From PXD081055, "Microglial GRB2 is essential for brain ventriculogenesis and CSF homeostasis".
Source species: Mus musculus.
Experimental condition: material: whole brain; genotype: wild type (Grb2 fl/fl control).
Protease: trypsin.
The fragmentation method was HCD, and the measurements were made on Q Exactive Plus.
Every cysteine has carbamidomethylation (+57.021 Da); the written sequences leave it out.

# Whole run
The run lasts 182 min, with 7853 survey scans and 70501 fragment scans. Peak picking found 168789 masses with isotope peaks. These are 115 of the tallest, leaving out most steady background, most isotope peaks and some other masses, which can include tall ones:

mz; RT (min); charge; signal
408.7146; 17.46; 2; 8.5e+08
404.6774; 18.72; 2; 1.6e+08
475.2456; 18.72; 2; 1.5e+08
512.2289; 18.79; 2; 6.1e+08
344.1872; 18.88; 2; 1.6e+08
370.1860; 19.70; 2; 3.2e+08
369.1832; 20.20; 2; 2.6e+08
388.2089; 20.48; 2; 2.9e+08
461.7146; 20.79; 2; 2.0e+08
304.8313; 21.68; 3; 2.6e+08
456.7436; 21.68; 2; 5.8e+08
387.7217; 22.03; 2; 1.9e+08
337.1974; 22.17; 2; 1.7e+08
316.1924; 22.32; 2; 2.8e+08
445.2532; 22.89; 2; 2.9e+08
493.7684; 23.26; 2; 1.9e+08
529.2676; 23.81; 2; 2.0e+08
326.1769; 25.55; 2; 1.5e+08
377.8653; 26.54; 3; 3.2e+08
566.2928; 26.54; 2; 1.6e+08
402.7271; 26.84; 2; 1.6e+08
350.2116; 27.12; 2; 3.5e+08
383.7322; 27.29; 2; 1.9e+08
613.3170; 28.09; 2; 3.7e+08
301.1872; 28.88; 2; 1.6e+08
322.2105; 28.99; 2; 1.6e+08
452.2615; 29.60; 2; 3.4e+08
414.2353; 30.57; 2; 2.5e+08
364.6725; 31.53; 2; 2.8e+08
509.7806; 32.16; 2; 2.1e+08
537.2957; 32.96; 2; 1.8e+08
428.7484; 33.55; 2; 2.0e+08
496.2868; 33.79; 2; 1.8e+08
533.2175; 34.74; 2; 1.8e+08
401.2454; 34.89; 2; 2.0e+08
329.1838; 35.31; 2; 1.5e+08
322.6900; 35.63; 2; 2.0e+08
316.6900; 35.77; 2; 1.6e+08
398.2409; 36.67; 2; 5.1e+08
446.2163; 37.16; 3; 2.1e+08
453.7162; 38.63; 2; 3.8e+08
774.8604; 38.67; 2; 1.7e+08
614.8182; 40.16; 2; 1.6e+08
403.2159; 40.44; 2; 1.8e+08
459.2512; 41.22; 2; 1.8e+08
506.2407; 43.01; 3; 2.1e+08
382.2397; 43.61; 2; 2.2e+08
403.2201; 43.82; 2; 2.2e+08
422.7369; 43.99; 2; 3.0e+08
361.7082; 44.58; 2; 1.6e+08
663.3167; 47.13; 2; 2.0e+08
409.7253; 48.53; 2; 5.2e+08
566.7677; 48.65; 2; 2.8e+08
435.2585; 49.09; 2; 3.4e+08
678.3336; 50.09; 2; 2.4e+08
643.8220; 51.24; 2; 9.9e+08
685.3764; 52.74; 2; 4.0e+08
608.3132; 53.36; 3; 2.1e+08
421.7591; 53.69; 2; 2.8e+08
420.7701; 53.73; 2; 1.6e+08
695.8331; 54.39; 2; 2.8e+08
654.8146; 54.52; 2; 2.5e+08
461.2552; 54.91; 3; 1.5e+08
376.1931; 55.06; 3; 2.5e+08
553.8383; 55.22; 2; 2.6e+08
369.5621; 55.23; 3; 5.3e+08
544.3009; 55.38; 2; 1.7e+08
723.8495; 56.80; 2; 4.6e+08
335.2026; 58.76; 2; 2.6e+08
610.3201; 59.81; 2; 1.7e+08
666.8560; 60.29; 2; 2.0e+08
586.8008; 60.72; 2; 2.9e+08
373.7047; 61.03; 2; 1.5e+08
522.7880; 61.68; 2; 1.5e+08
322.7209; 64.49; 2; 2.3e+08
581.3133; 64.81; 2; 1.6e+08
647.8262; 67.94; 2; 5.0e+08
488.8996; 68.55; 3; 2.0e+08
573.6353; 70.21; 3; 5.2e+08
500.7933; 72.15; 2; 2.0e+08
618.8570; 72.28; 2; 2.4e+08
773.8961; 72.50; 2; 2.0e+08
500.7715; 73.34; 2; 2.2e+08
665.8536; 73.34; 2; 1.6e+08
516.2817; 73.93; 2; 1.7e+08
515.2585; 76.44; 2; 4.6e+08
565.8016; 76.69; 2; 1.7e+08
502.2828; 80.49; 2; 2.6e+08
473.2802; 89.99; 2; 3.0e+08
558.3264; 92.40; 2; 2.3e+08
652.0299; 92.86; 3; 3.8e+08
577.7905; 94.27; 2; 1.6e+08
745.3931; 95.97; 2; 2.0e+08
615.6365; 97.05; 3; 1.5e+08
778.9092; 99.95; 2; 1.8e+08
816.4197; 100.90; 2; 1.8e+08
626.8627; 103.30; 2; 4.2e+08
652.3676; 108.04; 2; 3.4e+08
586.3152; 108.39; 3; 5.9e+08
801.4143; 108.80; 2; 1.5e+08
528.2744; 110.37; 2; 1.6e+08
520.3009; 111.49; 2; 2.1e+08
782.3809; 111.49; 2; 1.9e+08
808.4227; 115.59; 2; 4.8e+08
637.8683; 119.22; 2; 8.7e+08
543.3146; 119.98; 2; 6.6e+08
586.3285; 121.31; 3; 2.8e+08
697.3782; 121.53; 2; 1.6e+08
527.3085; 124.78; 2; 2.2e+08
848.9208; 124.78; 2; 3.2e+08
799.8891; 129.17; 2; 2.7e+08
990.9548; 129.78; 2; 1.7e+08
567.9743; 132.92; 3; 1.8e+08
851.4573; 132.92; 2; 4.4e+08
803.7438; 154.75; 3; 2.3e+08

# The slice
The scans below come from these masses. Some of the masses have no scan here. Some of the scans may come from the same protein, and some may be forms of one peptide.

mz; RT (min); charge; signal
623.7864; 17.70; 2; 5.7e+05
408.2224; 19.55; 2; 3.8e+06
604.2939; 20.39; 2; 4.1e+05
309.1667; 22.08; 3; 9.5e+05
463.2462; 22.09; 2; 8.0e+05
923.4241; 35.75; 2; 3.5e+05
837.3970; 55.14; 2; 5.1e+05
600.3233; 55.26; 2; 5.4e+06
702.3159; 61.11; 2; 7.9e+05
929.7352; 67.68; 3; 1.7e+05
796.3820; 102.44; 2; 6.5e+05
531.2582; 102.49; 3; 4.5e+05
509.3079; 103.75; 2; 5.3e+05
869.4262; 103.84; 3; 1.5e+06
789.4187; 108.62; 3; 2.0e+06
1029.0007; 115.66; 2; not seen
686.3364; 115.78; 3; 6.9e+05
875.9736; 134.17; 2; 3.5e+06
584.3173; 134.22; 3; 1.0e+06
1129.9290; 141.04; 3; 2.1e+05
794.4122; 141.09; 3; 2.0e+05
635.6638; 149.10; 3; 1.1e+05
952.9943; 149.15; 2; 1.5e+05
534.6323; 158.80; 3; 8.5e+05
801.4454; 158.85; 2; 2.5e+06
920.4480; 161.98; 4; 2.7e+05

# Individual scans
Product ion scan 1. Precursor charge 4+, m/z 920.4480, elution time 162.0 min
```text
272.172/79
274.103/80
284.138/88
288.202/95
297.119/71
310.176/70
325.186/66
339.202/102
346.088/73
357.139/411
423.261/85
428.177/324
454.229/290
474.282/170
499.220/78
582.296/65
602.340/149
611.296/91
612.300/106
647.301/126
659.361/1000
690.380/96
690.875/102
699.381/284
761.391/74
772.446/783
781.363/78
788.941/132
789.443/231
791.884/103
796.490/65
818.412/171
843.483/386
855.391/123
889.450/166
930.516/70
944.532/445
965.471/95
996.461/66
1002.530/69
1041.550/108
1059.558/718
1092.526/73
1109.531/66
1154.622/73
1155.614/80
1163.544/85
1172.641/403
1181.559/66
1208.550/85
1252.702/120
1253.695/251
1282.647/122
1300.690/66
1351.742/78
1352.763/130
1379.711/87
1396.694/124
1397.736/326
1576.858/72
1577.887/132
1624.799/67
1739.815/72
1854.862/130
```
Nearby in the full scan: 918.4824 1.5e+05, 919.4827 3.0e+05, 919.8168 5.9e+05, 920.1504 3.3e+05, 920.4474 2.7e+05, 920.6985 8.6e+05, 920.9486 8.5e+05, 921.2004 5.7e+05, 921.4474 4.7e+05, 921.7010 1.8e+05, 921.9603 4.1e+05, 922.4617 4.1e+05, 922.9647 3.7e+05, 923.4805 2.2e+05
Peak identities: 288.202 = y2+ +LR, 474.282 = y3+ +W, 602.340 = y4+ +Q, 659.361 = y5+ +G, 772.446 = y6+ +I, 843.483 = y7+ +A, 944.532 = y8+ +T, 1059.558 = y9+ +D, 1172.641 = y10+ +L, 1300.690 = y11+ +Q, 699.381 = y12++ +P, 357.139 = b3+ +(ac)-AEN, 428.177 = b4+ +A, 1041.550 = y9-H2O+, 1154.622 = y10-H2O+, 1155.614 = y10-NH3+, 690.380 = y12-H2O++, 996.461 = b18-NH3++, 274.103 = internal TGD, 339.202 = internal PQL, 346.088 = internal DDD, 454.229 = internal DPQL, 647.301 = internal PYLTGD
Sequence: (ac)-AENADDDLNSNLLHAPYLTGDPQLDTAIGQWLR
Confidence: 90%

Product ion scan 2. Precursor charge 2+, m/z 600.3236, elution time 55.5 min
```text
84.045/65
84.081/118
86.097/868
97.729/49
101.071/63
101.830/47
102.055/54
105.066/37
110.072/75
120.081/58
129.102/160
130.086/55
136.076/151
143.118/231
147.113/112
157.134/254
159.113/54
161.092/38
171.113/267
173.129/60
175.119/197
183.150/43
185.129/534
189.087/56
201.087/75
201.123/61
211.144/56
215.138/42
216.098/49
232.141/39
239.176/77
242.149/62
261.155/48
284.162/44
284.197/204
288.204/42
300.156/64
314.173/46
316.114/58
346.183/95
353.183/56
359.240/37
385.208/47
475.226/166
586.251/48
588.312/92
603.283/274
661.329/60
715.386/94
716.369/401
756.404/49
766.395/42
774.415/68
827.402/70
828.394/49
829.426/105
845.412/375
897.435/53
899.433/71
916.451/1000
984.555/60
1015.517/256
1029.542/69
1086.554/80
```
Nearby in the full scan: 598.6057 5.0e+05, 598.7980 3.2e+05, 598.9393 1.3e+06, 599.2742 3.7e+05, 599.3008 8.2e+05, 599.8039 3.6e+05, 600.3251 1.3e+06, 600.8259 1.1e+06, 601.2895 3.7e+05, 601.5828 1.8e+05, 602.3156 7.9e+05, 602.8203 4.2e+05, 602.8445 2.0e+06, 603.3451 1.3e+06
Peak identities: 175.119 = y1+ +R, 232.141 = y2+ +G, 346.183 = y3+ +N, 475.226 = y4+ +E, 603.283 = y5+ +Q, 716.369 = y6+ +L, 845.412 = y7+ +E, 916.451 = y8+ +A, 1015.517 = y9+ +V, 1086.554 = y10+ +A, 185.129 = b2+ +LA, 284.197 = b3+ +V, 827.402 = y7-H2O+, 157.134 = a2+, 143.118 = internal AV-CO, 171.113 = internal AV, 201.087 = internal AE, 242.149 = internal LQ, 300.156 = internal VAE, 314.173 = internal AEL, 84.045 = imm. E-H2O, 86.097 = imm. L/I, 101.071 = imm. Q, 102.055 = imm. E
Sequence: LAVAELQENGR
Confidence: 99%

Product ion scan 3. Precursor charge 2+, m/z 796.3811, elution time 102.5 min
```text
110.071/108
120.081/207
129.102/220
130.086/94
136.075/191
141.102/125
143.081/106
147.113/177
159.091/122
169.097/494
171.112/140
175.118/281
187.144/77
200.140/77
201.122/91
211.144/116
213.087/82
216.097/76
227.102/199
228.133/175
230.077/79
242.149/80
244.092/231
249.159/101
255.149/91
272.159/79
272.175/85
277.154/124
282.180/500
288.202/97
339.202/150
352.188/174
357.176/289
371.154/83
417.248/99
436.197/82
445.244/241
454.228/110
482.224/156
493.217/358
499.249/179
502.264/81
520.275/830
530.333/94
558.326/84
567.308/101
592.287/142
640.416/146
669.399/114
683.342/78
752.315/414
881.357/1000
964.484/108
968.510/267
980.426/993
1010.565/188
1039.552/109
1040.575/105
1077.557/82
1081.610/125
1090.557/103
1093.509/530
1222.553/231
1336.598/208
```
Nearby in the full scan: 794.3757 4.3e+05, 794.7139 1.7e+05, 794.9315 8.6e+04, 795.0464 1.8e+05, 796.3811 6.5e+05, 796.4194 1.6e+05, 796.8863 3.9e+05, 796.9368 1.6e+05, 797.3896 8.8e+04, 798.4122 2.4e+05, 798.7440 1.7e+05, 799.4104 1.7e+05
Peak identities: 175.118 = y1+ +R, 436.197 = y3+ +CT, 493.217 = y4+ +G, 592.287 = y5+ +V, 752.315 = y6+ +C, 881.357 = y7+ +E, 980.426 = y8+ +V, 1093.509 = y9+ +L, 1222.553 = y10+ +E, 1336.598 = y11+ +N, 143.081 = b2+ +AA, 499.249 = b5+ +LNE, 482.224 = b5-NH3+, 357.176 = internal LNE
Sequence: AALNELVECVGCTR
Confidence: 99%

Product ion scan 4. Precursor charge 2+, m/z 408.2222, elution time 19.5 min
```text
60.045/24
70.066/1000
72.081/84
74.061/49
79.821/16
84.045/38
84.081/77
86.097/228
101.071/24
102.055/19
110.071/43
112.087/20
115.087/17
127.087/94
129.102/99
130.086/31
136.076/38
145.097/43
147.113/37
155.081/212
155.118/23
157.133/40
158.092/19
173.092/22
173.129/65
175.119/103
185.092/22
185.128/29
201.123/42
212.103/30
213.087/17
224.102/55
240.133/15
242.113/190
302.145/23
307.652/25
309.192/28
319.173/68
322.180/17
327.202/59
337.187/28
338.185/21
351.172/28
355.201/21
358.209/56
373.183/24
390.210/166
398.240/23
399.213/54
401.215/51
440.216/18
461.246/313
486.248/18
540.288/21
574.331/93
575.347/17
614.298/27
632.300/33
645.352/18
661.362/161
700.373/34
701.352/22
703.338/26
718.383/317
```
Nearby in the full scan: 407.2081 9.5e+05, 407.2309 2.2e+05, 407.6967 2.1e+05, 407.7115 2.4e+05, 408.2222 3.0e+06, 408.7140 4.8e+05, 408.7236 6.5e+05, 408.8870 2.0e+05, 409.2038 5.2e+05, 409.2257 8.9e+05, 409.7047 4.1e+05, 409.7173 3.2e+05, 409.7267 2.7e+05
Peak identities: 175.119 = y1+ +R, 319.173 = y3+ +GS, 390.210 = y4+ +A, 461.246 = y5+ +A, 574.331 = y6+ +L, 661.362 = y7+ +S, 718.383 = y8+ +G, 155.081 = b2+ +PG, 242.113 = b3+ +S, 355.201 = b4+ +L, 158.092 = y1-NH3+, 302.145 = y3-NH3+, 373.183 = y4-NH3+, 322.180 = y7-H2O++, 700.373 = y8-H2O+, 701.352 = y8-NH3+, 224.102 = b3-H2O+, 337.187 = b4-H2O+, 127.087 = a2+, 327.202 = a4+, 399.213 = prec-H2O++, 157.133 = internal LA-CO, 173.129 = internal SL-CO, 185.128 = internal LA, 201.123 = internal SL, 60.045 = imm. S, 70.066 = imm. P, 86.097 = imm. L/I, 112.087 = imm. R-NH3
Sequence: PGSLAAGSR
Confidence: 99%

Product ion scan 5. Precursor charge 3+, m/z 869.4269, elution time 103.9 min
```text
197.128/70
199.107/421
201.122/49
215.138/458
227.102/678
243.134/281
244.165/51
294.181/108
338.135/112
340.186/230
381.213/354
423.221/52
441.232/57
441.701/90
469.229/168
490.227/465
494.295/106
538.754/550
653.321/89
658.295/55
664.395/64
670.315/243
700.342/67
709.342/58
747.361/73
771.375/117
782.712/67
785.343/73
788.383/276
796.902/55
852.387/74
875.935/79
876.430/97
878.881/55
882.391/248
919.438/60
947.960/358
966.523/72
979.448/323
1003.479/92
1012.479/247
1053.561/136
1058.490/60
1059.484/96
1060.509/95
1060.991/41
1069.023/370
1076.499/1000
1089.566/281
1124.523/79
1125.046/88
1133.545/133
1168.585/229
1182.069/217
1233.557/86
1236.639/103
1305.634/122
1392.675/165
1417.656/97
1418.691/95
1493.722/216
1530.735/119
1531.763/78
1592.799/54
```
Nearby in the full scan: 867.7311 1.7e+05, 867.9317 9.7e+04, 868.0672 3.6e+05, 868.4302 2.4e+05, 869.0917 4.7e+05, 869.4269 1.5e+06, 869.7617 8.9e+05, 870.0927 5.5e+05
Peak identities: 670.315 = y6+, 785.343 = y7+ +D, 882.391 = y8+ +P, 441.701 = y8++, 979.448 = y9+ +P, 490.227 = y9++, 1076.499 = y10+ +P, 538.754 = y10++, 1233.557 = b12+, 709.342 = b14++ +LA, 1058.490 = y10-H2O+, 700.342 = b14-H2O++
Sequence: SSSTGNLLDKDDLALPPPDYGTSSR
Confidence: 90%

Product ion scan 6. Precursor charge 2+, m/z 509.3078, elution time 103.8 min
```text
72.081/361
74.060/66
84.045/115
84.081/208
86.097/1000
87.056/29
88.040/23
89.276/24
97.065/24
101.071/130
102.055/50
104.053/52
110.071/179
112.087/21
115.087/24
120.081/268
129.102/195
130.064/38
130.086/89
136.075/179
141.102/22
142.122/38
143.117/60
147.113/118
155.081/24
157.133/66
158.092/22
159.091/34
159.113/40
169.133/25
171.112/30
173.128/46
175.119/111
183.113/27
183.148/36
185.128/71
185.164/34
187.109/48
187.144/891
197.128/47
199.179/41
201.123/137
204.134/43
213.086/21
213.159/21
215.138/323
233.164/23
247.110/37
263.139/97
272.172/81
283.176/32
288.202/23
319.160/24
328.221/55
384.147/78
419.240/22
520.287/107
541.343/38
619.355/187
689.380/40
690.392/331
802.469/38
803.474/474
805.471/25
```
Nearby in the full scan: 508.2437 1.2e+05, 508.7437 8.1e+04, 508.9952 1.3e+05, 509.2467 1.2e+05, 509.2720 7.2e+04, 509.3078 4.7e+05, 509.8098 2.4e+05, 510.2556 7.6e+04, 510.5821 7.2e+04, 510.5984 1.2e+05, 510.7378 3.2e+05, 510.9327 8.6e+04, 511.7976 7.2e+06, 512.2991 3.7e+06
Peak identities: 263.139 = y2+ +PF, 419.240 = y3+ +R, 520.287 = y4+ +T, 619.355 = y5+ +V, 690.392 = y6+ +A, 803.474 = y7+ +L, 215.138 = b2+ +TL, 328.221 = b3+ +L, 197.128 = b2-H2O+, 74.060 = a1+, 187.144 = a2+, 143.117 = internal AV-CO, 157.133 = internal LA-CO, 171.112 = internal AV, 173.128 = internal VT-CO, 183.113 = internal VT-H2O, 185.128 = internal LA, 201.123 = internal VT, 72.081 = imm. V, 86.097 = imm. L/I, 112.087 = imm. R-NH3, 120.081 = imm. F
Sequence: TLLAVTRPF
Confidence: 50%
Competing matches: TILAVTRPF [50%]
The sequence fits with Ile and with Leu.

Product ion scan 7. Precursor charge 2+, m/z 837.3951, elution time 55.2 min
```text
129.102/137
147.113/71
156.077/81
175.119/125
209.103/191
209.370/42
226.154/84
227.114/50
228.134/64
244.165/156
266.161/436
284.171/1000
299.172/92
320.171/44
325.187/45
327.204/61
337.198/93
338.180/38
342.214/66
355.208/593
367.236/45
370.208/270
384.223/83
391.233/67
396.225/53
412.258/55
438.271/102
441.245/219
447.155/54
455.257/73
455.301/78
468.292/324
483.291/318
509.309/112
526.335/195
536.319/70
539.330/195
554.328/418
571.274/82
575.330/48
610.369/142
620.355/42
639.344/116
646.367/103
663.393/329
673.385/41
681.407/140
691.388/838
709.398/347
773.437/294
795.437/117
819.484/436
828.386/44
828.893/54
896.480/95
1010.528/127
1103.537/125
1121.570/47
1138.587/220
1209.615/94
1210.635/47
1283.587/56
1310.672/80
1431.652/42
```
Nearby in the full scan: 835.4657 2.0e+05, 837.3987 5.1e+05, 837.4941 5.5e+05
Peak identities: 175.119 = y1+ +R, 338.180 = y2+ +Y, 639.344 = y5+ +STL, 795.437 = y7+ +GV, 896.480 = y8+ +T, 1010.528 = y9+ +N, 1138.587 = y10+ +Q, 1209.615 = y11+ +A, 1310.672 = y12+ +T, 320.171 = y2-H2O+, 1121.570 = y10-NH3+, 447.155 = b4-H2O+, 828.386 = prec-H2O++, 828.893 = prec-NH3++
Sequence: DTM(ox)TAQNTGVSTLYR
Confidence: 90%

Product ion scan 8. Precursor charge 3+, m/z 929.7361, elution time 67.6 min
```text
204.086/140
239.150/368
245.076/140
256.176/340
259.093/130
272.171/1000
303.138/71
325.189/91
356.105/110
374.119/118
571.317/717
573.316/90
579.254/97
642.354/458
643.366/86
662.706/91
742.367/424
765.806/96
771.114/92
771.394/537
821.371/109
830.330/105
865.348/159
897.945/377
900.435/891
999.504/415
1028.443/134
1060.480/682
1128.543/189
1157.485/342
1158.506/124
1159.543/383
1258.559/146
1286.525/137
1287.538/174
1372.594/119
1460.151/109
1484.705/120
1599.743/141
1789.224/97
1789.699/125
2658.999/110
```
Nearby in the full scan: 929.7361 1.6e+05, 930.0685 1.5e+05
Peak identities: 272.171 = y2+ +PR, 571.317 = y5+ +GLE, 642.354 = y6+ +A, 771.394 = y7+ +E, 900.435 = y8+ +E, 999.504 = y9+ +V, 1128.543 = y10+ +E, 256.176 = b2+ +VR, 1028.443 = b8+, 1157.485 = b9+ +E, 579.254 = b9++, 1286.525 = b10+ +E, 765.806 = b12++ +ED, 830.330 = b13++ +E, 239.150 = b2-NH3+, 245.076 = internal ED, 259.093 = internal EE, 356.105 = internal EED-H2O, 374.119 = internal EED, 1287.538 = b10+ iso1
Sequence: VRPECEEQEEEDEEVEEAGLEPR
Confidence: 99%

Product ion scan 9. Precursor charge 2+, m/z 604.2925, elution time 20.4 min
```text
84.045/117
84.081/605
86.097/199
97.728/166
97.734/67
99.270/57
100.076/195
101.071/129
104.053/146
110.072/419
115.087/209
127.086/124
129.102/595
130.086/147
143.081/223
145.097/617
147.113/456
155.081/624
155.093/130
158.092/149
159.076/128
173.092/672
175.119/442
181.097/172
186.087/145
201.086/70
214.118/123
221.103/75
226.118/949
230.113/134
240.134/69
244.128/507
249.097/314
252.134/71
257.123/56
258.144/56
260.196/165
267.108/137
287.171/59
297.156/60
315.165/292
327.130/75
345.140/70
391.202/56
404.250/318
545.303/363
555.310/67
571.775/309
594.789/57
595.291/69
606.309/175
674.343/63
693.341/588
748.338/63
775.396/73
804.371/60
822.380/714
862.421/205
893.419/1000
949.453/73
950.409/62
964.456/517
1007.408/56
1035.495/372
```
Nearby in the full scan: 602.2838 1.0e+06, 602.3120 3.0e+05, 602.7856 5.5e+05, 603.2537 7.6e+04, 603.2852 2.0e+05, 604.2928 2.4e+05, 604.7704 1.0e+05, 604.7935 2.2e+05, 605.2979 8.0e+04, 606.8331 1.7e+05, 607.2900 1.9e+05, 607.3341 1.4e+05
Peak identities: 147.113 = y1+ +K, 260.196 = y2+ +I, 404.250 = y4+ +GS, 606.309 = y6+ +SD, 693.341 = y7+ +S, 822.380 = y8+ +E, 893.419 = y9+ +A, 964.456 = y10+ +A, 1035.495 = y11+ +A, 173.092 = b2+ +AT, 244.128 = b3+ +A, 315.165 = b4+ +A, 129.102 = y1-H2O+, 130.086 = y1-NH3+, 804.371 = y8-H2O+, 155.081 = b2-H2O+, 226.118 = b3-H2O+, 297.156 = b4-H2O+, 145.097 = a2+, 287.171 = a4+, 595.291 = prec-H2O++, 115.087 = internal AA-CO, 143.081 = internal AA, 201.086 = internal AE, 214.118 = internal AAA, 240.134 = internal GSI-H2O, 258.144 = internal GSI, 84.045 = imm. E-H2O, 84.081 = imm. K-NH3, 86.097 = imm. L/I
Sequence: ATAAAESSDGSIK
Confidence: 99%

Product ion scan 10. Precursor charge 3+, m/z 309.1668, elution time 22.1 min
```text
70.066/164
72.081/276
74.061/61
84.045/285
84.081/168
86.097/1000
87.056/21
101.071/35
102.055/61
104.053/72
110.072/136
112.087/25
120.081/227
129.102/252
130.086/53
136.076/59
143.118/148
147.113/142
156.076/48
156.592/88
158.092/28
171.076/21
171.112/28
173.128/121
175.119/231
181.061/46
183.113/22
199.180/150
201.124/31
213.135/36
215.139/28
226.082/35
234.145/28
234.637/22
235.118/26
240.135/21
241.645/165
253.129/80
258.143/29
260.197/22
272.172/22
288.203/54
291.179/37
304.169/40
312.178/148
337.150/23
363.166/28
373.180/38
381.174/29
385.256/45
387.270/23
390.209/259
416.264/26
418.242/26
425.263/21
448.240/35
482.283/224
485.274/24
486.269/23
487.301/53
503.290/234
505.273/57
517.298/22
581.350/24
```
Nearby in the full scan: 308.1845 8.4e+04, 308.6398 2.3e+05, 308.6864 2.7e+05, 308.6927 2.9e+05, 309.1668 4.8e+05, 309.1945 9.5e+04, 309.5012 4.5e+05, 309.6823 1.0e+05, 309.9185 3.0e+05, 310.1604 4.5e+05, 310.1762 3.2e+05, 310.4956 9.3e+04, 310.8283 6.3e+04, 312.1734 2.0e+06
Peak identities: 175.119 = y1+ +R, 312.178 = y2+ +H, 156.592 = y2++, 425.263 = y3+ +L, 213.135 = y3++, 482.283 = y4+ +G, 241.645 = y4++, 581.350 = y5+ +V, 291.179 = y5++, 158.092 = y1-NH3+, 390.209 = y7-NH3++, 226.082 = b2-H2O+, 102.055 = a1+, 143.118 = internal GL-CO, 171.112 = internal GL, 173.128 = internal TV-CO, 183.113 = internal TV-H2O, 201.124 = internal TV, 240.135 = internal TVG-H2O, 258.143 = internal TVG, 72.081 = imm. V, 74.061 = imm. T, 84.045 = imm. E-H2O, 86.097 = imm. L/I, 87.056 = imm. N, 110.072 = imm. H, 112.087 = imm. R-NH3
Sequence: ENTVGLHR
Confidence: 99%

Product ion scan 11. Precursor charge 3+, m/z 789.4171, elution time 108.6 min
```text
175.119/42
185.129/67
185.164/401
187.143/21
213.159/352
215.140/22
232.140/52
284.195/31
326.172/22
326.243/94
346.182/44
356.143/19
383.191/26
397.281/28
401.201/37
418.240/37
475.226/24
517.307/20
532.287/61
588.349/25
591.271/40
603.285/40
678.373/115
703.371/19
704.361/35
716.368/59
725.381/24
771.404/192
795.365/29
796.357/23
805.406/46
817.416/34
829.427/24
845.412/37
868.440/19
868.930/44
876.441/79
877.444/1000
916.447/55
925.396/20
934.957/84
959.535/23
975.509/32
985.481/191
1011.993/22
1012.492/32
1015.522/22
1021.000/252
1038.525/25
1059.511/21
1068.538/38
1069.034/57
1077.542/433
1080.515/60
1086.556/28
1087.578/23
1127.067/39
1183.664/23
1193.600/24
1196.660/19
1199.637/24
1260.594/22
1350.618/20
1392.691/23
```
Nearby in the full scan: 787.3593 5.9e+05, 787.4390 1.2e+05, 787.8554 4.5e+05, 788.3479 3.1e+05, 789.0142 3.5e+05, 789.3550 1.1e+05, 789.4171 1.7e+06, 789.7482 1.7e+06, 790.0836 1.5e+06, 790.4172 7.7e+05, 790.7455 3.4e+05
Against scan 2, the neutral mass is about 1166.60 Da heavier. Recurring here: scan 2's y3+, y4+, y5+, y6+, y7+, y8+, y9+ and y10+.
Peak identities: 175.119 = y1+ +R, 232.140 = y2+ +G, 346.182 = y3+ +N, 475.226 = y4+ +E, 603.285 = y5+ +Q, 716.368 = y6+ +L, 845.412 = y7+ +E, 916.447 = y8+ +A, 1015.522 = y9+ +V, 1086.556 = y10+ +A, 1199.637 = y11+ +L, 678.373 = y12++ +R, 771.404 = y14++ +AD, 877.444 = y16++ +PD, 934.957 = y17++ +D, 985.481 = y18++ +T, 1021.000 = y19++ +A, 1077.542 = y20++ +L, 1127.067 = y21++ +V, 213.159 = b2+ +IV, 326.243 = b3+ +L, 397.281 = b4+ +A, 1068.538 = y10-H2O+, 868.440 = y16-H2O++, 868.930 = y16-NH3++, 1011.993 = y19-H2O++, 1012.492 = y19-NH3++, 1069.034 = y20-NH3++, 185.164 = a2+, 185.129 = internal LA, 284.195 = internal VLA, 401.201 = internal LATD
Sequence: IVLATDPDADRLAVAELQENGR
Confidence: 99%

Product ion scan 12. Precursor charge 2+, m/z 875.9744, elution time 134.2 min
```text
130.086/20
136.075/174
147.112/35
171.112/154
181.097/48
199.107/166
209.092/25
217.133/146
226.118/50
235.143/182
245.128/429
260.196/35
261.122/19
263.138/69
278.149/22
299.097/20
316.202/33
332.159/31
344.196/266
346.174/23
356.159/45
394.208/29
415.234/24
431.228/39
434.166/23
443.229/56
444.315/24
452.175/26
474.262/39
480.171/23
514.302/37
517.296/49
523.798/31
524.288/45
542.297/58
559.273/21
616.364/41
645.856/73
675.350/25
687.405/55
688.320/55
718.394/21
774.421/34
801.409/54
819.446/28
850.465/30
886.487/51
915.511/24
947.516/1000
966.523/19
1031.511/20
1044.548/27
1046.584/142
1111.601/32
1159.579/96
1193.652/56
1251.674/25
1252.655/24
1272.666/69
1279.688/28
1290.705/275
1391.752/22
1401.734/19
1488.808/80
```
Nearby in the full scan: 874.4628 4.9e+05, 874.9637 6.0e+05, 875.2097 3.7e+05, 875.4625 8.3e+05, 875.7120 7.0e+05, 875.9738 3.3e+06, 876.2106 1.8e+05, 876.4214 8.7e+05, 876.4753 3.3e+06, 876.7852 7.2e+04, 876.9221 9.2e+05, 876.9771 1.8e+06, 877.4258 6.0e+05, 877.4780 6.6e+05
Peak identities: 147.112 = y1+ +K, 260.196 = y2+ +L, 517.296 = y4+ +QE, 616.364 = y5+ +V, 687.405 = y6+ +A, 850.465 = y7+ +Y, 947.516 = y8+ +P, 474.262 = y8++, 1046.584 = y9+ +V, 523.798 = y9++, 1193.652 = y10+ +F, 1290.705 = y11+ +P, 645.856 = y11++, 1391.752 = y12+ +T, 1488.808 = y13+ +P, 263.138 = b2+ +YV, 130.086 = y1-NH3+, 245.128 = b2-H2O+, 443.229 = b4-H2O+, 235.143 = a2+, 171.112 = internal AV, 181.097 = internal PT-H2O, 199.107 = internal PT, 261.122 = internal PY, 332.159 = internal PYA, 344.196 = internal PFV, 346.174 = internal TPF, 431.228 = internal VPYA, 542.297 = internal PTPFV, 675.350 = internal PFVPYA, 136.075 = imm. Y
Sequence: YVPTPFVPYAVQELK
Confidence: 99%
Probable second peptide in the scan: DGSGYIDENELDALLK, 2+, precursor 876.42. Ions: 444.315 = y4+, 480.171 = b5+, 915.511 = y8+, 1044.548 = y9+, 1159.579 = y10+, 1272.666 = y11+

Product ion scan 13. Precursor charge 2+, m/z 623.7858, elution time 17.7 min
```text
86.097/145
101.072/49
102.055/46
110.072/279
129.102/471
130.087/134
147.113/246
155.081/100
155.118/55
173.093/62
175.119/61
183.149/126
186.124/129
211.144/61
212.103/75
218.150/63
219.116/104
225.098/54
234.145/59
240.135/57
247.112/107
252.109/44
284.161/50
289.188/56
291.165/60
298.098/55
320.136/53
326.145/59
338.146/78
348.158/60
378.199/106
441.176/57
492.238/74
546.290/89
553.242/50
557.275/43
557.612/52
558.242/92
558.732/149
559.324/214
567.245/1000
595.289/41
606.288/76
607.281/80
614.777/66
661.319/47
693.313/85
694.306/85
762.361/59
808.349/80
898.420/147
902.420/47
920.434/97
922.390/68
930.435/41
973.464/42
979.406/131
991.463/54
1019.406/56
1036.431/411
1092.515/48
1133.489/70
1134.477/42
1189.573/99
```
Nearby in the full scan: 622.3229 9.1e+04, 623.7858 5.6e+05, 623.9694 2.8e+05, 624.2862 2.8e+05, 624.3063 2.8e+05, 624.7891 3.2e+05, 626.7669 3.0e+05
Peak identities: 147.113 = y1+ +K, 234.145 = y2+ +S, 291.165 = y3+ +G, 378.199 = y4+ +S, 492.238 = y5+ +N, 606.288 = y6+ +N, 693.313 = y7+ +S, 808.349 = y8+ +N(deam), 922.390 = y9+ +N, 979.406 = y10+ +G, 1036.431 = y11+ +G, 1133.489 = y12+ +P, 567.245 = y12++, 211.144 = b2+ +LP, 129.102 = y1-H2O+, 130.087 = y1-NH3+, 1019.406 = y11-NH3+, 558.242 = y12-H2O++, 558.732 = y12-NH3++, 183.149 = a2+, 614.777 = prec-H2O++, 155.081 = internal PG, 212.103 = internal PGG, 326.145 = internal PGGN, 441.176 = internal PGGNN(deam), 86.097 = imm. L/I
Sequence: LPGGNN(deam)SNNSGSK
Confidence: 75%
Competing matches: LPGGNNSN(deam)NSGSK [10%]; LPGGN(deam)NSNNSGSK [10%]
The site of the modification is ambiguous.

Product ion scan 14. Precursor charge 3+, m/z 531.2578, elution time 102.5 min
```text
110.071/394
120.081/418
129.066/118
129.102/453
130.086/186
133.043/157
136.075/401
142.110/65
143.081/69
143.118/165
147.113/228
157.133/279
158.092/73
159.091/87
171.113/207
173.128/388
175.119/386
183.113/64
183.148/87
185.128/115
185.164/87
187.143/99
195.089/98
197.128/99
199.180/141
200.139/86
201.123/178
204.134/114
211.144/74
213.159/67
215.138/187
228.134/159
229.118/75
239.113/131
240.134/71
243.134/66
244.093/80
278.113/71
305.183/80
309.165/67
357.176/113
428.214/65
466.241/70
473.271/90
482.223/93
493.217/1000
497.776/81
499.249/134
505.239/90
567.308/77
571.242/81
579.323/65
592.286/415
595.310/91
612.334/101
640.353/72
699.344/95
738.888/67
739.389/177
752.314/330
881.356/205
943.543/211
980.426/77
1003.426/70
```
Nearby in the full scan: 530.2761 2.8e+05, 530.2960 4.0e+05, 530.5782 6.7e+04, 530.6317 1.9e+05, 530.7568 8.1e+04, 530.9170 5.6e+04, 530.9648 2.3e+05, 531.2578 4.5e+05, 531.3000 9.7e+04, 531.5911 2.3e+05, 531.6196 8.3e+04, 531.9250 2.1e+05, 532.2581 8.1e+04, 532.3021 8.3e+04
The same neutral mass as scan 3, at another charge and at about the same time. Shared peaks include that scan's b2+, b5+, y1+, y4+, y5+, y6+, y7+ and y8+.
Peak identities: 175.119 = y1+ +R, 493.217 = y4+ +GCT, 592.286 = y5+ +V, 752.314 = y6+ +C, 881.356 = y7+ +E, 980.426 = y8+ +V, 143.081 = b2+ +AA, 499.249 = b5+ +LNE, 612.334 = b6+ +L, 158.092 = y1-NH3+, 482.223 = b5-NH3+, 595.310 = b6-NH3+, 357.176 = internal LNE, 428.214 = internal ALNE, 133.043 = imm. C(cam)
Sequence: AALNELVECVGCTR
Confidence: 99%

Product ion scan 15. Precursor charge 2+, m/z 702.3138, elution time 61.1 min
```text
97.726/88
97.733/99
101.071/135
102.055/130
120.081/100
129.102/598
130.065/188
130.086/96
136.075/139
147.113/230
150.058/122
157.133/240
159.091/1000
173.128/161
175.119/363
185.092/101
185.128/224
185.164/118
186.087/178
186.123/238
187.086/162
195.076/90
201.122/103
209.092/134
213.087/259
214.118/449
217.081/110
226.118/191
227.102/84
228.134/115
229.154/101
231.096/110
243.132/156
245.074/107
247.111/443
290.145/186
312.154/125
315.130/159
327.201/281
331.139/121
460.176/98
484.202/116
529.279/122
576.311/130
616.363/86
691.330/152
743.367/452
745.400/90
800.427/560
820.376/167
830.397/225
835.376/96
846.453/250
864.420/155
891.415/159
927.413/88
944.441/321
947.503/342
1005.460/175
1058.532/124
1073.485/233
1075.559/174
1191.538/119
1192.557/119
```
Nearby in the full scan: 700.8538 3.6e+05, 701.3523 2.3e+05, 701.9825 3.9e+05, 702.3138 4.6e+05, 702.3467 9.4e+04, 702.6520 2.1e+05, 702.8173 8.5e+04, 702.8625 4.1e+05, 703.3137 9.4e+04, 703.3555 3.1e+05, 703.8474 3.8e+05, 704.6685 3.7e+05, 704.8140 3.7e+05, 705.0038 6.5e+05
Peak identities: 175.119 = y1+ +R, 290.145 = y2+ +D, 743.367 = y6+, 830.397 = y7+ +S, 944.441 = y8+ +N, 1073.485 = y9+ +E, 331.139 = b3+ +SGW, 460.176 = b4+ +E, 927.413 = y8-NH3+, 101.071 = imm. Q, 102.055 = imm. E, 159.091 = imm. W
Sequence: SGWENSPLQDDR
Confidence: 99%

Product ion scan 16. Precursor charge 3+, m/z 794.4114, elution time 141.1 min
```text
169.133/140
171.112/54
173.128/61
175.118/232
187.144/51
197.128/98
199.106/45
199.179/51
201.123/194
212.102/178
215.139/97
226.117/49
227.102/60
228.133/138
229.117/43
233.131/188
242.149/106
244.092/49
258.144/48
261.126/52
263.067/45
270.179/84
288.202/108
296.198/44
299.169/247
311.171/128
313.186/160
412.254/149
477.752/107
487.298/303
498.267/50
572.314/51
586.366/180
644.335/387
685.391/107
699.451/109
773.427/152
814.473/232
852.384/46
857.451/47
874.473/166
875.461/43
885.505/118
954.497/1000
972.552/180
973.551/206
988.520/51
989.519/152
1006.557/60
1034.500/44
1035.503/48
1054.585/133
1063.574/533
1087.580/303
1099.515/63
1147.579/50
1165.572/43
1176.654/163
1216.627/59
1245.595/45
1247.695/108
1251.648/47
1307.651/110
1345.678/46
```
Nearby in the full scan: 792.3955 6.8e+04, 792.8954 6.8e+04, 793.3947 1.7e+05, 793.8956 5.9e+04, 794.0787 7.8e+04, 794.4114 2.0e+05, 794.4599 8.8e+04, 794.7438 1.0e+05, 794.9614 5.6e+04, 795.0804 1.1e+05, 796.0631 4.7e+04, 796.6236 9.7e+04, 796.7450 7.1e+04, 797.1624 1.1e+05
Peak identities: 175.118 = y1+ +R, 644.335 = y6+, 857.451 = y8+ +NV, 954.497 = y9+ +P, 477.752 = y9++, 1216.627 = y11+ +YV, 874.473 = y16++, 852.384 = b8+, 1034.500 = b10-H2O+, 1147.579 = b11-H2O+, 311.171 = internal VPN, 1035.503 = b10-H2O+ iso1
Sequence: ASSQYPFAVTLYVPNVPEGSVR
Confidence: 90%

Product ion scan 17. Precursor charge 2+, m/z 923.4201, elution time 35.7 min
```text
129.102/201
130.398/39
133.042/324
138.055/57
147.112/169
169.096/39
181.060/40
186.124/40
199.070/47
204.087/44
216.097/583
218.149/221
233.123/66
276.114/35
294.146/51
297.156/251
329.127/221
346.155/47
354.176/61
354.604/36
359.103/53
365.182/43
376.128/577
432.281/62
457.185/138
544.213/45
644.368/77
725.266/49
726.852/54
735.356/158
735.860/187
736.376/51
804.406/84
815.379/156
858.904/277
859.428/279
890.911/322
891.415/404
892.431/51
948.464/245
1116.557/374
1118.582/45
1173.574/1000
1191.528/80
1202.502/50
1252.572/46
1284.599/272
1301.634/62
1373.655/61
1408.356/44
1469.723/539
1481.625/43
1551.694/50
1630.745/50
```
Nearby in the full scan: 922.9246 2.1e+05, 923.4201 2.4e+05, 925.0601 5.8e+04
Peak identities: 147.112 = y1+ +K, 218.149 = y2+ +A, 432.281 = y4+ +TI, 804.406 = y7+ +NEE, 948.464 = y9+ +GS, 1116.557 = y11+ +PA, 1173.574 = y12+ +G, 1301.634 = y13+ +Q, 1469.723 = y15+ +PA, 735.356 = y15++, 815.379 = y16++ +C, 216.097 = b2+ +SQ, 376.128 = b3+ +C, 544.213 = b5+ +PA, 129.102 = y1-H2O+, 1284.599 = y13-NH3+, 726.852 = y15-NH3++, 199.070 = b2-NH3+, 359.103 = b3-NH3+, 169.096 = internal PA, 297.156 = internal PAQ, 329.127 = internal CPA, 354.176 = internal PAQG, 457.185 = internal QCPA, 133.042 = imm. C(cam), 735.860 = y15++ iso1
Sequence: SQCPAQGPAGSNEETIAK selected as M+1
Confidence: 90%

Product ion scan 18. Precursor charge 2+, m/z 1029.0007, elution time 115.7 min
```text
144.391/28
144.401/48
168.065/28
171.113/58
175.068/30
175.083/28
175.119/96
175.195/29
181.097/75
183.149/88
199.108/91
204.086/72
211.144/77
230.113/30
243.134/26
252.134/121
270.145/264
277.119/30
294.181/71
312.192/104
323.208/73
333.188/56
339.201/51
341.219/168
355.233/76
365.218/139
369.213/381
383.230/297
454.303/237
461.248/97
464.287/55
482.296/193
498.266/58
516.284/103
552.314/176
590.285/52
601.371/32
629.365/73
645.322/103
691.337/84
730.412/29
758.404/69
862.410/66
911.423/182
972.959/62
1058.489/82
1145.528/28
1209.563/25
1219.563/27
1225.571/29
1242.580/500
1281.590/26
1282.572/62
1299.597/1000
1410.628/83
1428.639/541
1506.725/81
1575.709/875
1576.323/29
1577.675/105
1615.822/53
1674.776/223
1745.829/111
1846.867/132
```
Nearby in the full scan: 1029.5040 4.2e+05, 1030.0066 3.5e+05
Peak identities: 175.119 = y1+ +R, 333.188 = y3+ +SA, 461.248 = y4+ +Q, 590.285 = y5+ +E, 691.337 = y6+ +T, 911.423 = y8+ +GY, 1058.489 = y9+ +F, 1145.528 = y10+ +S, 1242.580 = y11+ +P, 1299.597 = y12+ +G, 1428.639 = y13+ +E, 1575.709 = y14+ +F, 1674.776 = y15+ +V, 1745.829 = y16+ +A, 1846.867 = y17+ +T, 211.144 = b2+ +LP, 312.192 = b3+ +T, 383.230 = b4+ +A, 482.296 = b5+ +V, 629.365 = b6+ +F, 758.404 = b7+ +E, 1281.590 = y12-H2O+, 1282.572 = y12-NH3+, 1410.628 = y13-H2O+, 294.181 = b3-H2O+, 365.218 = b4-H2O+, 464.287 = b5-H2O+, 183.149 = a2+, 355.233 = a4+, 454.303 = a5+, 601.371 = a6+, 730.412 = a7+, 171.113 = internal AV, 181.097 = internal PT-H2O, 199.108 = internal PT, 252.134 = internal PTA-H2O, 270.145 = internal PTA, 277.119 = internal FE, 369.213 = internal PTAV, 516.284 = internal PTAVF, 645.322 = internal PTAVFE
Sequence: LPTAVFEGPSFGYTEQSAR
Confidence: 99%

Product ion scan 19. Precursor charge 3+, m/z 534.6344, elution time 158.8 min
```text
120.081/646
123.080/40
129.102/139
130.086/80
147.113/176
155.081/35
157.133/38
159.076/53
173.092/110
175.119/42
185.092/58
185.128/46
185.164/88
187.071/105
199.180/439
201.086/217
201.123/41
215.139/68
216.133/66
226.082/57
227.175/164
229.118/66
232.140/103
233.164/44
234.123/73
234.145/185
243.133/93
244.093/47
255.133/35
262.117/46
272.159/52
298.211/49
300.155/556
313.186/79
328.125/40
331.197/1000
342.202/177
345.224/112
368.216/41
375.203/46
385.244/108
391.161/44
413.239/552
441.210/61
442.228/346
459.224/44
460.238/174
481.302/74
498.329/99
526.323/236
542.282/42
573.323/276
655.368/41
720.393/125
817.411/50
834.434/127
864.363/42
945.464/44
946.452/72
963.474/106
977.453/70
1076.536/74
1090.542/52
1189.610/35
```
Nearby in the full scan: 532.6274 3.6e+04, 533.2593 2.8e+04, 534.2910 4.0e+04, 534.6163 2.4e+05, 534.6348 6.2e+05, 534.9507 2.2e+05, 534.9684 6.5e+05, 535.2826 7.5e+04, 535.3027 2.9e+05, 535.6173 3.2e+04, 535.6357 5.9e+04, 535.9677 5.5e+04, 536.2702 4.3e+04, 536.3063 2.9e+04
Peak identities: 147.113 = y1+ +K, 234.145 = y2+ +S, 331.197 = y3+ +P, 460.238 = y4+ +E, 573.323 = y5+ +L, 720.393 = y6+ +F, 834.434 = y7+ +N, 963.474 = y8+ +E, 227.175 = b2+ +LI, 342.202 = b3+ +D, 413.239 = b4+ +A, 526.323 = b5+ +L, 129.102 = y1-H2O+, 130.086 = y1-NH3+, 216.133 = y2-H2O+, 313.186 = y3-H2O+, 442.228 = y4-H2O+, 817.411 = y7-NH3+, 945.464 = y8-H2O+, 946.452 = y8-NH3+, 199.180 = a2+, 385.244 = a4+, 498.329 = a5+, 157.133 = internal AL-CO, 159.076 = internal DA-CO, 185.092 = internal PS, 185.128 = internal AL, 187.071 = internal DA, 201.123 = internal ID-CO, 215.139 = internal IE-CO, 226.082 = internal EN-H2O, 229.118 = internal ID, 234.123 = internal NF-CO, 243.133 = internal IE, 244.093 = internal EN, 262.117 = internal NF, 298.211 = internal ALI, 300.155 = internal IDA, 375.203 = internal NFL, 391.161 = internal ENF, 120.081 = imm. F
Sequence: LIDALIENFLEPSK
Confidence: 90%

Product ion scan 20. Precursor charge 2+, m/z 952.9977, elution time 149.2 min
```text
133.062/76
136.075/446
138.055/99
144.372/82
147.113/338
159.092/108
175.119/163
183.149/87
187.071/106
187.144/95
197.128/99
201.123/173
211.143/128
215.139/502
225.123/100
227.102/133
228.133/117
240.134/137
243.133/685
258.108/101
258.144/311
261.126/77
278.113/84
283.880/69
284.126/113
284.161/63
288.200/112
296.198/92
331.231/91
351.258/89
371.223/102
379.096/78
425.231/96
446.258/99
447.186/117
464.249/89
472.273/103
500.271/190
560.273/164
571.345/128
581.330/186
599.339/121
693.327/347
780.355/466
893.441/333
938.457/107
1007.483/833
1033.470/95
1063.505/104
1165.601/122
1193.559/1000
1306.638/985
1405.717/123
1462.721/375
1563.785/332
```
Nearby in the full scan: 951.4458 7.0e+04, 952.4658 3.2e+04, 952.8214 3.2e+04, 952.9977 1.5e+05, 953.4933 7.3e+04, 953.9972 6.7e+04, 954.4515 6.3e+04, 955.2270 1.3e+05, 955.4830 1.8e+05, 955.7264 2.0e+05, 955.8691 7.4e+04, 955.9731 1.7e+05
Peak identities: 147.113 = y1+ +K, 331.231 = y3+ +AL, 446.258 = y4+ +D, 693.327 = y6+ +SC, 780.355 = y7+ +S, 893.441 = y8+ +L, 1007.483 = y9+ +N, 1193.559 = y10+ +W, 1306.638 = y11+ +L, 1405.717 = y12+ +V, 1462.721 = y13+ +G, 1563.785 = y14+ +T, 243.133 = b2+ +EL, 500.271 = b5+ +VTG, 599.339 = b6+ +V, 225.123 = b2-H2O+, 581.330 = b6-H2O+, 215.139 = a2+, 472.273 = a5+, 571.345 = a6+, 187.071 = internal DA, 201.123 = internal VT, 228.133 = internal NL, 240.134 = internal VTG-H2O, 258.144 = internal VTG, 159.092 = imm. W
Sequence: ELVTGVLWNLSSCDALK
Confidence: 99%

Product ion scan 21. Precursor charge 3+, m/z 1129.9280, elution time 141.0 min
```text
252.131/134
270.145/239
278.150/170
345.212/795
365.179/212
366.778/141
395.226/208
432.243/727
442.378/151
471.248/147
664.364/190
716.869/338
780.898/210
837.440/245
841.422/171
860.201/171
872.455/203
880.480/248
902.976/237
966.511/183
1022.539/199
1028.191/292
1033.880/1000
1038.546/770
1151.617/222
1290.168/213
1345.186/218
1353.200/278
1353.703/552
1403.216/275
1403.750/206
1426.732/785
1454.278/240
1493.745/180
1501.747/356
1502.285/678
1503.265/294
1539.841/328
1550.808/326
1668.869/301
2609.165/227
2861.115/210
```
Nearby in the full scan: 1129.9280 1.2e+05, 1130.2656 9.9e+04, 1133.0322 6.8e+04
Peak identities: 345.212 = y3+ +PTK, 432.243 = y4+ +S, 880.480 = y8+, 1038.546 = y10+ +GT, 1151.617 = y11+ +I, 1426.732 = y14+ +SST, 1539.841 = y15+ +L, 902.976 = y17++ +HQ, 1353.703 = y26++, 1403.216 = y27++ +V, 1502.285 = y29++ +PT, 1550.808 = y30++ +P, 1345.186 = y26-NH3++, 1493.745 = y29-NH3++, 270.145 = b3-H2O+, 664.364 = b7-H2O+, 395.226 = internal PPTV
Sequence: VTSPPTVQ(deam)STISSSPIHQLSSTIGTYATLSPTK
Confidence: 55%
Competing matches: VTSPPTVQSTISSSPIHQ(deam)LSSTIGTYATLSPTK [15%]; VTSPPTVQSTISSSPIHQLSSTIGTYATLSPTK selected as M+1 [15%]; none of these [15%]

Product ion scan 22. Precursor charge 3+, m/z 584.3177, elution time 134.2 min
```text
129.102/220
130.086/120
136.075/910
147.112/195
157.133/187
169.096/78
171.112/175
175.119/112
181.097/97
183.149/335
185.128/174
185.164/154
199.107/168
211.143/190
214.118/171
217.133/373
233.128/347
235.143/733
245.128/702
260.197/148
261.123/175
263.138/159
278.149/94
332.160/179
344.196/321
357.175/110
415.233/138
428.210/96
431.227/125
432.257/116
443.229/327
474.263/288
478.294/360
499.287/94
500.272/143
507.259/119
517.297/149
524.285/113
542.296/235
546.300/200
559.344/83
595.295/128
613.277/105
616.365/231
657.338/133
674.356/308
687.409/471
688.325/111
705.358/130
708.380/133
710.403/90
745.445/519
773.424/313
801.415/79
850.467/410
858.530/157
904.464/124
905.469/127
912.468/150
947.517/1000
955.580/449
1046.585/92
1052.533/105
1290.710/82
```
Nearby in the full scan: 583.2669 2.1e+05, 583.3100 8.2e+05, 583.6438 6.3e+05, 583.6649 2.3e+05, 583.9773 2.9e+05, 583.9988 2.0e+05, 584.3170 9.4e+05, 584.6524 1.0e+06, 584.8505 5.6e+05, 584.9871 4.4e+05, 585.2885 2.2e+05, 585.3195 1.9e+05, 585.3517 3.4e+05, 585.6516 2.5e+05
The same neutral mass as scan 12, in a different charge state and at about the same time. The peaks in common include that scan's y4+, y5+, y6+, y7+, y8+, y8++, y9+ and y11+.
Peak identities: 147.112 = y1+ +K, 260.197 = y2+ +L, 517.297 = y4+ +QE, 616.365 = y5+ +V, 687.409 = y6+ +A, 850.467 = y7+ +Y, 947.517 = y8+ +P, 474.263 = y8++, 1046.585 = y9+ +V, 1290.710 = y11+ +PF, 263.138 = b2+ +YV, 705.358 = b6+, 129.102 = y1-H2O+, 130.086 = y1-NH3+, 499.287 = y4-H2O+, 500.272 = y4-NH3+, 245.128 = b2-H2O+, 443.229 = b4-H2O+, 235.143 = a2+, 171.112 = internal AV, 181.097 = internal PT-H2O, 199.107 = internal PT, 233.128 = internal PY-CO, 261.123 = internal PY, 332.160 = internal PYA, 344.196 = internal PFV, 357.175 = internal VQE, 428.210 = internal AVQE, 431.227 = internal VPYA, 507.259 = internal FVPY, 542.296 = internal PTPFV, 688.325 = internal PYAVQE, 136.075 = imm. Y
Sequence: YVPTPFVPYAVQELK
Confidence: 99%
Probable second peptide in the scan: VNPLSVLEAVK, 2+, precursor 584.85. Ions: 214.118 = b2+, 559.344 = y5+, 745.445 = y7+, 858.530 = y8+, 955.580 = y9+

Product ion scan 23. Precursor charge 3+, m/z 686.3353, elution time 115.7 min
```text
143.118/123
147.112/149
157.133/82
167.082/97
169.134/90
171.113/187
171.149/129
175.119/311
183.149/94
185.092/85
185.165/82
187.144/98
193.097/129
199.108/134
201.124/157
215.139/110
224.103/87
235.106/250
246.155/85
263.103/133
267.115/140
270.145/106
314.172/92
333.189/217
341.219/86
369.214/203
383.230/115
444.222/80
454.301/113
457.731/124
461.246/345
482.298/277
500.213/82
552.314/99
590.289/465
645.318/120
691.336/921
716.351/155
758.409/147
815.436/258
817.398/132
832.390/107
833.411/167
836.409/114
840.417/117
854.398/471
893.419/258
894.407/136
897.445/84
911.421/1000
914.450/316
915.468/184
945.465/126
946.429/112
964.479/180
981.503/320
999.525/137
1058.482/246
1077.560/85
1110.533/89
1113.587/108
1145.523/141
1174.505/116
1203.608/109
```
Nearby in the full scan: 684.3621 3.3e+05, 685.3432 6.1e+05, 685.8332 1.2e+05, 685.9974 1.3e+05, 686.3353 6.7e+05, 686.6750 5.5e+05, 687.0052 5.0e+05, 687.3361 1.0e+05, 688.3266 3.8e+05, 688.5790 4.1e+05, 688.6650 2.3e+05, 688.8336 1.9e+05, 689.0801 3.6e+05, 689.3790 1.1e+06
The same neutral mass as scan 18, at another charge and at about the same time. Shared peaks include scan 18's y1+, y3+, y4+, y5+, y6+, y8+, y9+ and y10+.
Peak identities: 175.119 = y1+ +R, 246.155 = y2+ +A, 333.189 = y3+ +S, 461.246 = y4+ +Q, 590.289 = y5+ +E, 691.336 = y6+ +T, 854.398 = y7+ +Y, 911.421 = y8+ +G, 1058.482 = y9+ +F, 1145.523 = y10+ +S, 383.230 = b4+, 482.298 = b5+ +V, 758.409 = b7+ +FE, 815.436 = b8+ +G, 999.525 = b10+ +PS, 1203.608 = b12+ +FG, 444.222 = y4-NH3+, 893.419 = y8-H2O+, 981.503 = b10-H2O+, 183.149 = a2+, 454.301 = a5+, 143.118 = internal AV-CO, 167.082 = internal PS-H2O, 171.113 = internal AV, 185.092 = internal PS, 199.108 = internal PT, 235.106 = internal SF, 270.145 = internal PTA, 369.214 = internal PTAV
Sequence: LPTAVFEGPSFGYTEQSAR
Confidence: 99%

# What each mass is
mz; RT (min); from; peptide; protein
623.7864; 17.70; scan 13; LPGGNN(deam)SNNSGSK (site uncertain); Ctnnd2
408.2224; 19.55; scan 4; PGSLAAGSR; Ctnnd2
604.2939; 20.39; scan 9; ATAAAESSDGSIK; Kalrn
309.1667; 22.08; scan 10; ENTVGLHR; Pmpca
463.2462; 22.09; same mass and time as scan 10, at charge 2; ENTVGLHR; Pmpca
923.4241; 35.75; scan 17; SQCPAQGPAGSNEETIAK selected as M+1; Nacad
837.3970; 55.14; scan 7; DTM(ox)TAQNTGVSTLYR; Ctnnd2
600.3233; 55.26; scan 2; LAVAELQENGR; Pgm2l1
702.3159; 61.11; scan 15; SGWENSPLQDDR; Ctnnd2
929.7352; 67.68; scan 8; VRPECEEQEEEDEEVEEAGLEPR; Nacad
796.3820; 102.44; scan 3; AALNELVECVGCTR; Ppp2r5b
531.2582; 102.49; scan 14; AALNELVECVGCTR; Ppp2r5b
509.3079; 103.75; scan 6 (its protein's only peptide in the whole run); TLLAVTRPF (I or L uncertain); Bnip2 (or a close relative) (rests on one peptide)
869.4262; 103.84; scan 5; SSSTGNLLDKDDLALPPPDYGTSSR; Baiap2
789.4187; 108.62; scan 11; IVLATDPDADRLAVAELQENGR; Pgm2l1
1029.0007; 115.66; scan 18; LPTAVFEGPSFGYTEQSAR; Dtna
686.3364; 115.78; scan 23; LPTAVFEGPSFGYTEQSAR; Dtna
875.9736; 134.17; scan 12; YVPTPFVPYAVQELK; Pgm2l1
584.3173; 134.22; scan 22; YVPTPFVPYAVQELK; Pgm2l1
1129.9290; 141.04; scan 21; VTSPPTVQ(deam)STISSSPIHQLSSTIGTYATLSPTK (modification uncertain); Ctnnd2
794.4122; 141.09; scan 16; ASSQYPFAVTLYVPNVPEGSVR; Rabgap1l
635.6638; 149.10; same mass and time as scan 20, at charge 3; ELVTGVLWNLSSCDALK; Ctnnd2
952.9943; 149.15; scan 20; ELVTGVLWNLSSCDALK; Ctnnd2
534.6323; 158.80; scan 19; LIDALIENFLEPSK; Pgm2l1
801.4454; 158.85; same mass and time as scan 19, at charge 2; LIDALIENFLEPSK; Pgm2l1
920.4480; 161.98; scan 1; (ac)-AENADDDLNSNLLHAPYLTGDPQLDTAIGQWLR; Pgm2l1

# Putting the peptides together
- Scans 1, 2, 11, 12, 19 and 22: 5 peptides of Glucose 1,6-bisphosphate synthase (Pgm2l1, Q8CAA7). These scans cover residues 2-34, 151-165, 327-348 and 600-613 of its 621 residues.
- Scans 4, 7, 13, 15, 20 and 21: 6 peptides of Catenin delta-2 (Ctnnd2, O35927). These scans cover residues 328-360, 385-393, 652-668, 688-699, 963-975 and 1133-1147 of its 1247 residues.
- Scans 8 and 17: 2 peptides of NAC-alpha domain-containing protein 1 (Nacad, Q5SWP3). These scans cover residues 1333-1350 and 1446-1468 of its 1504 residues.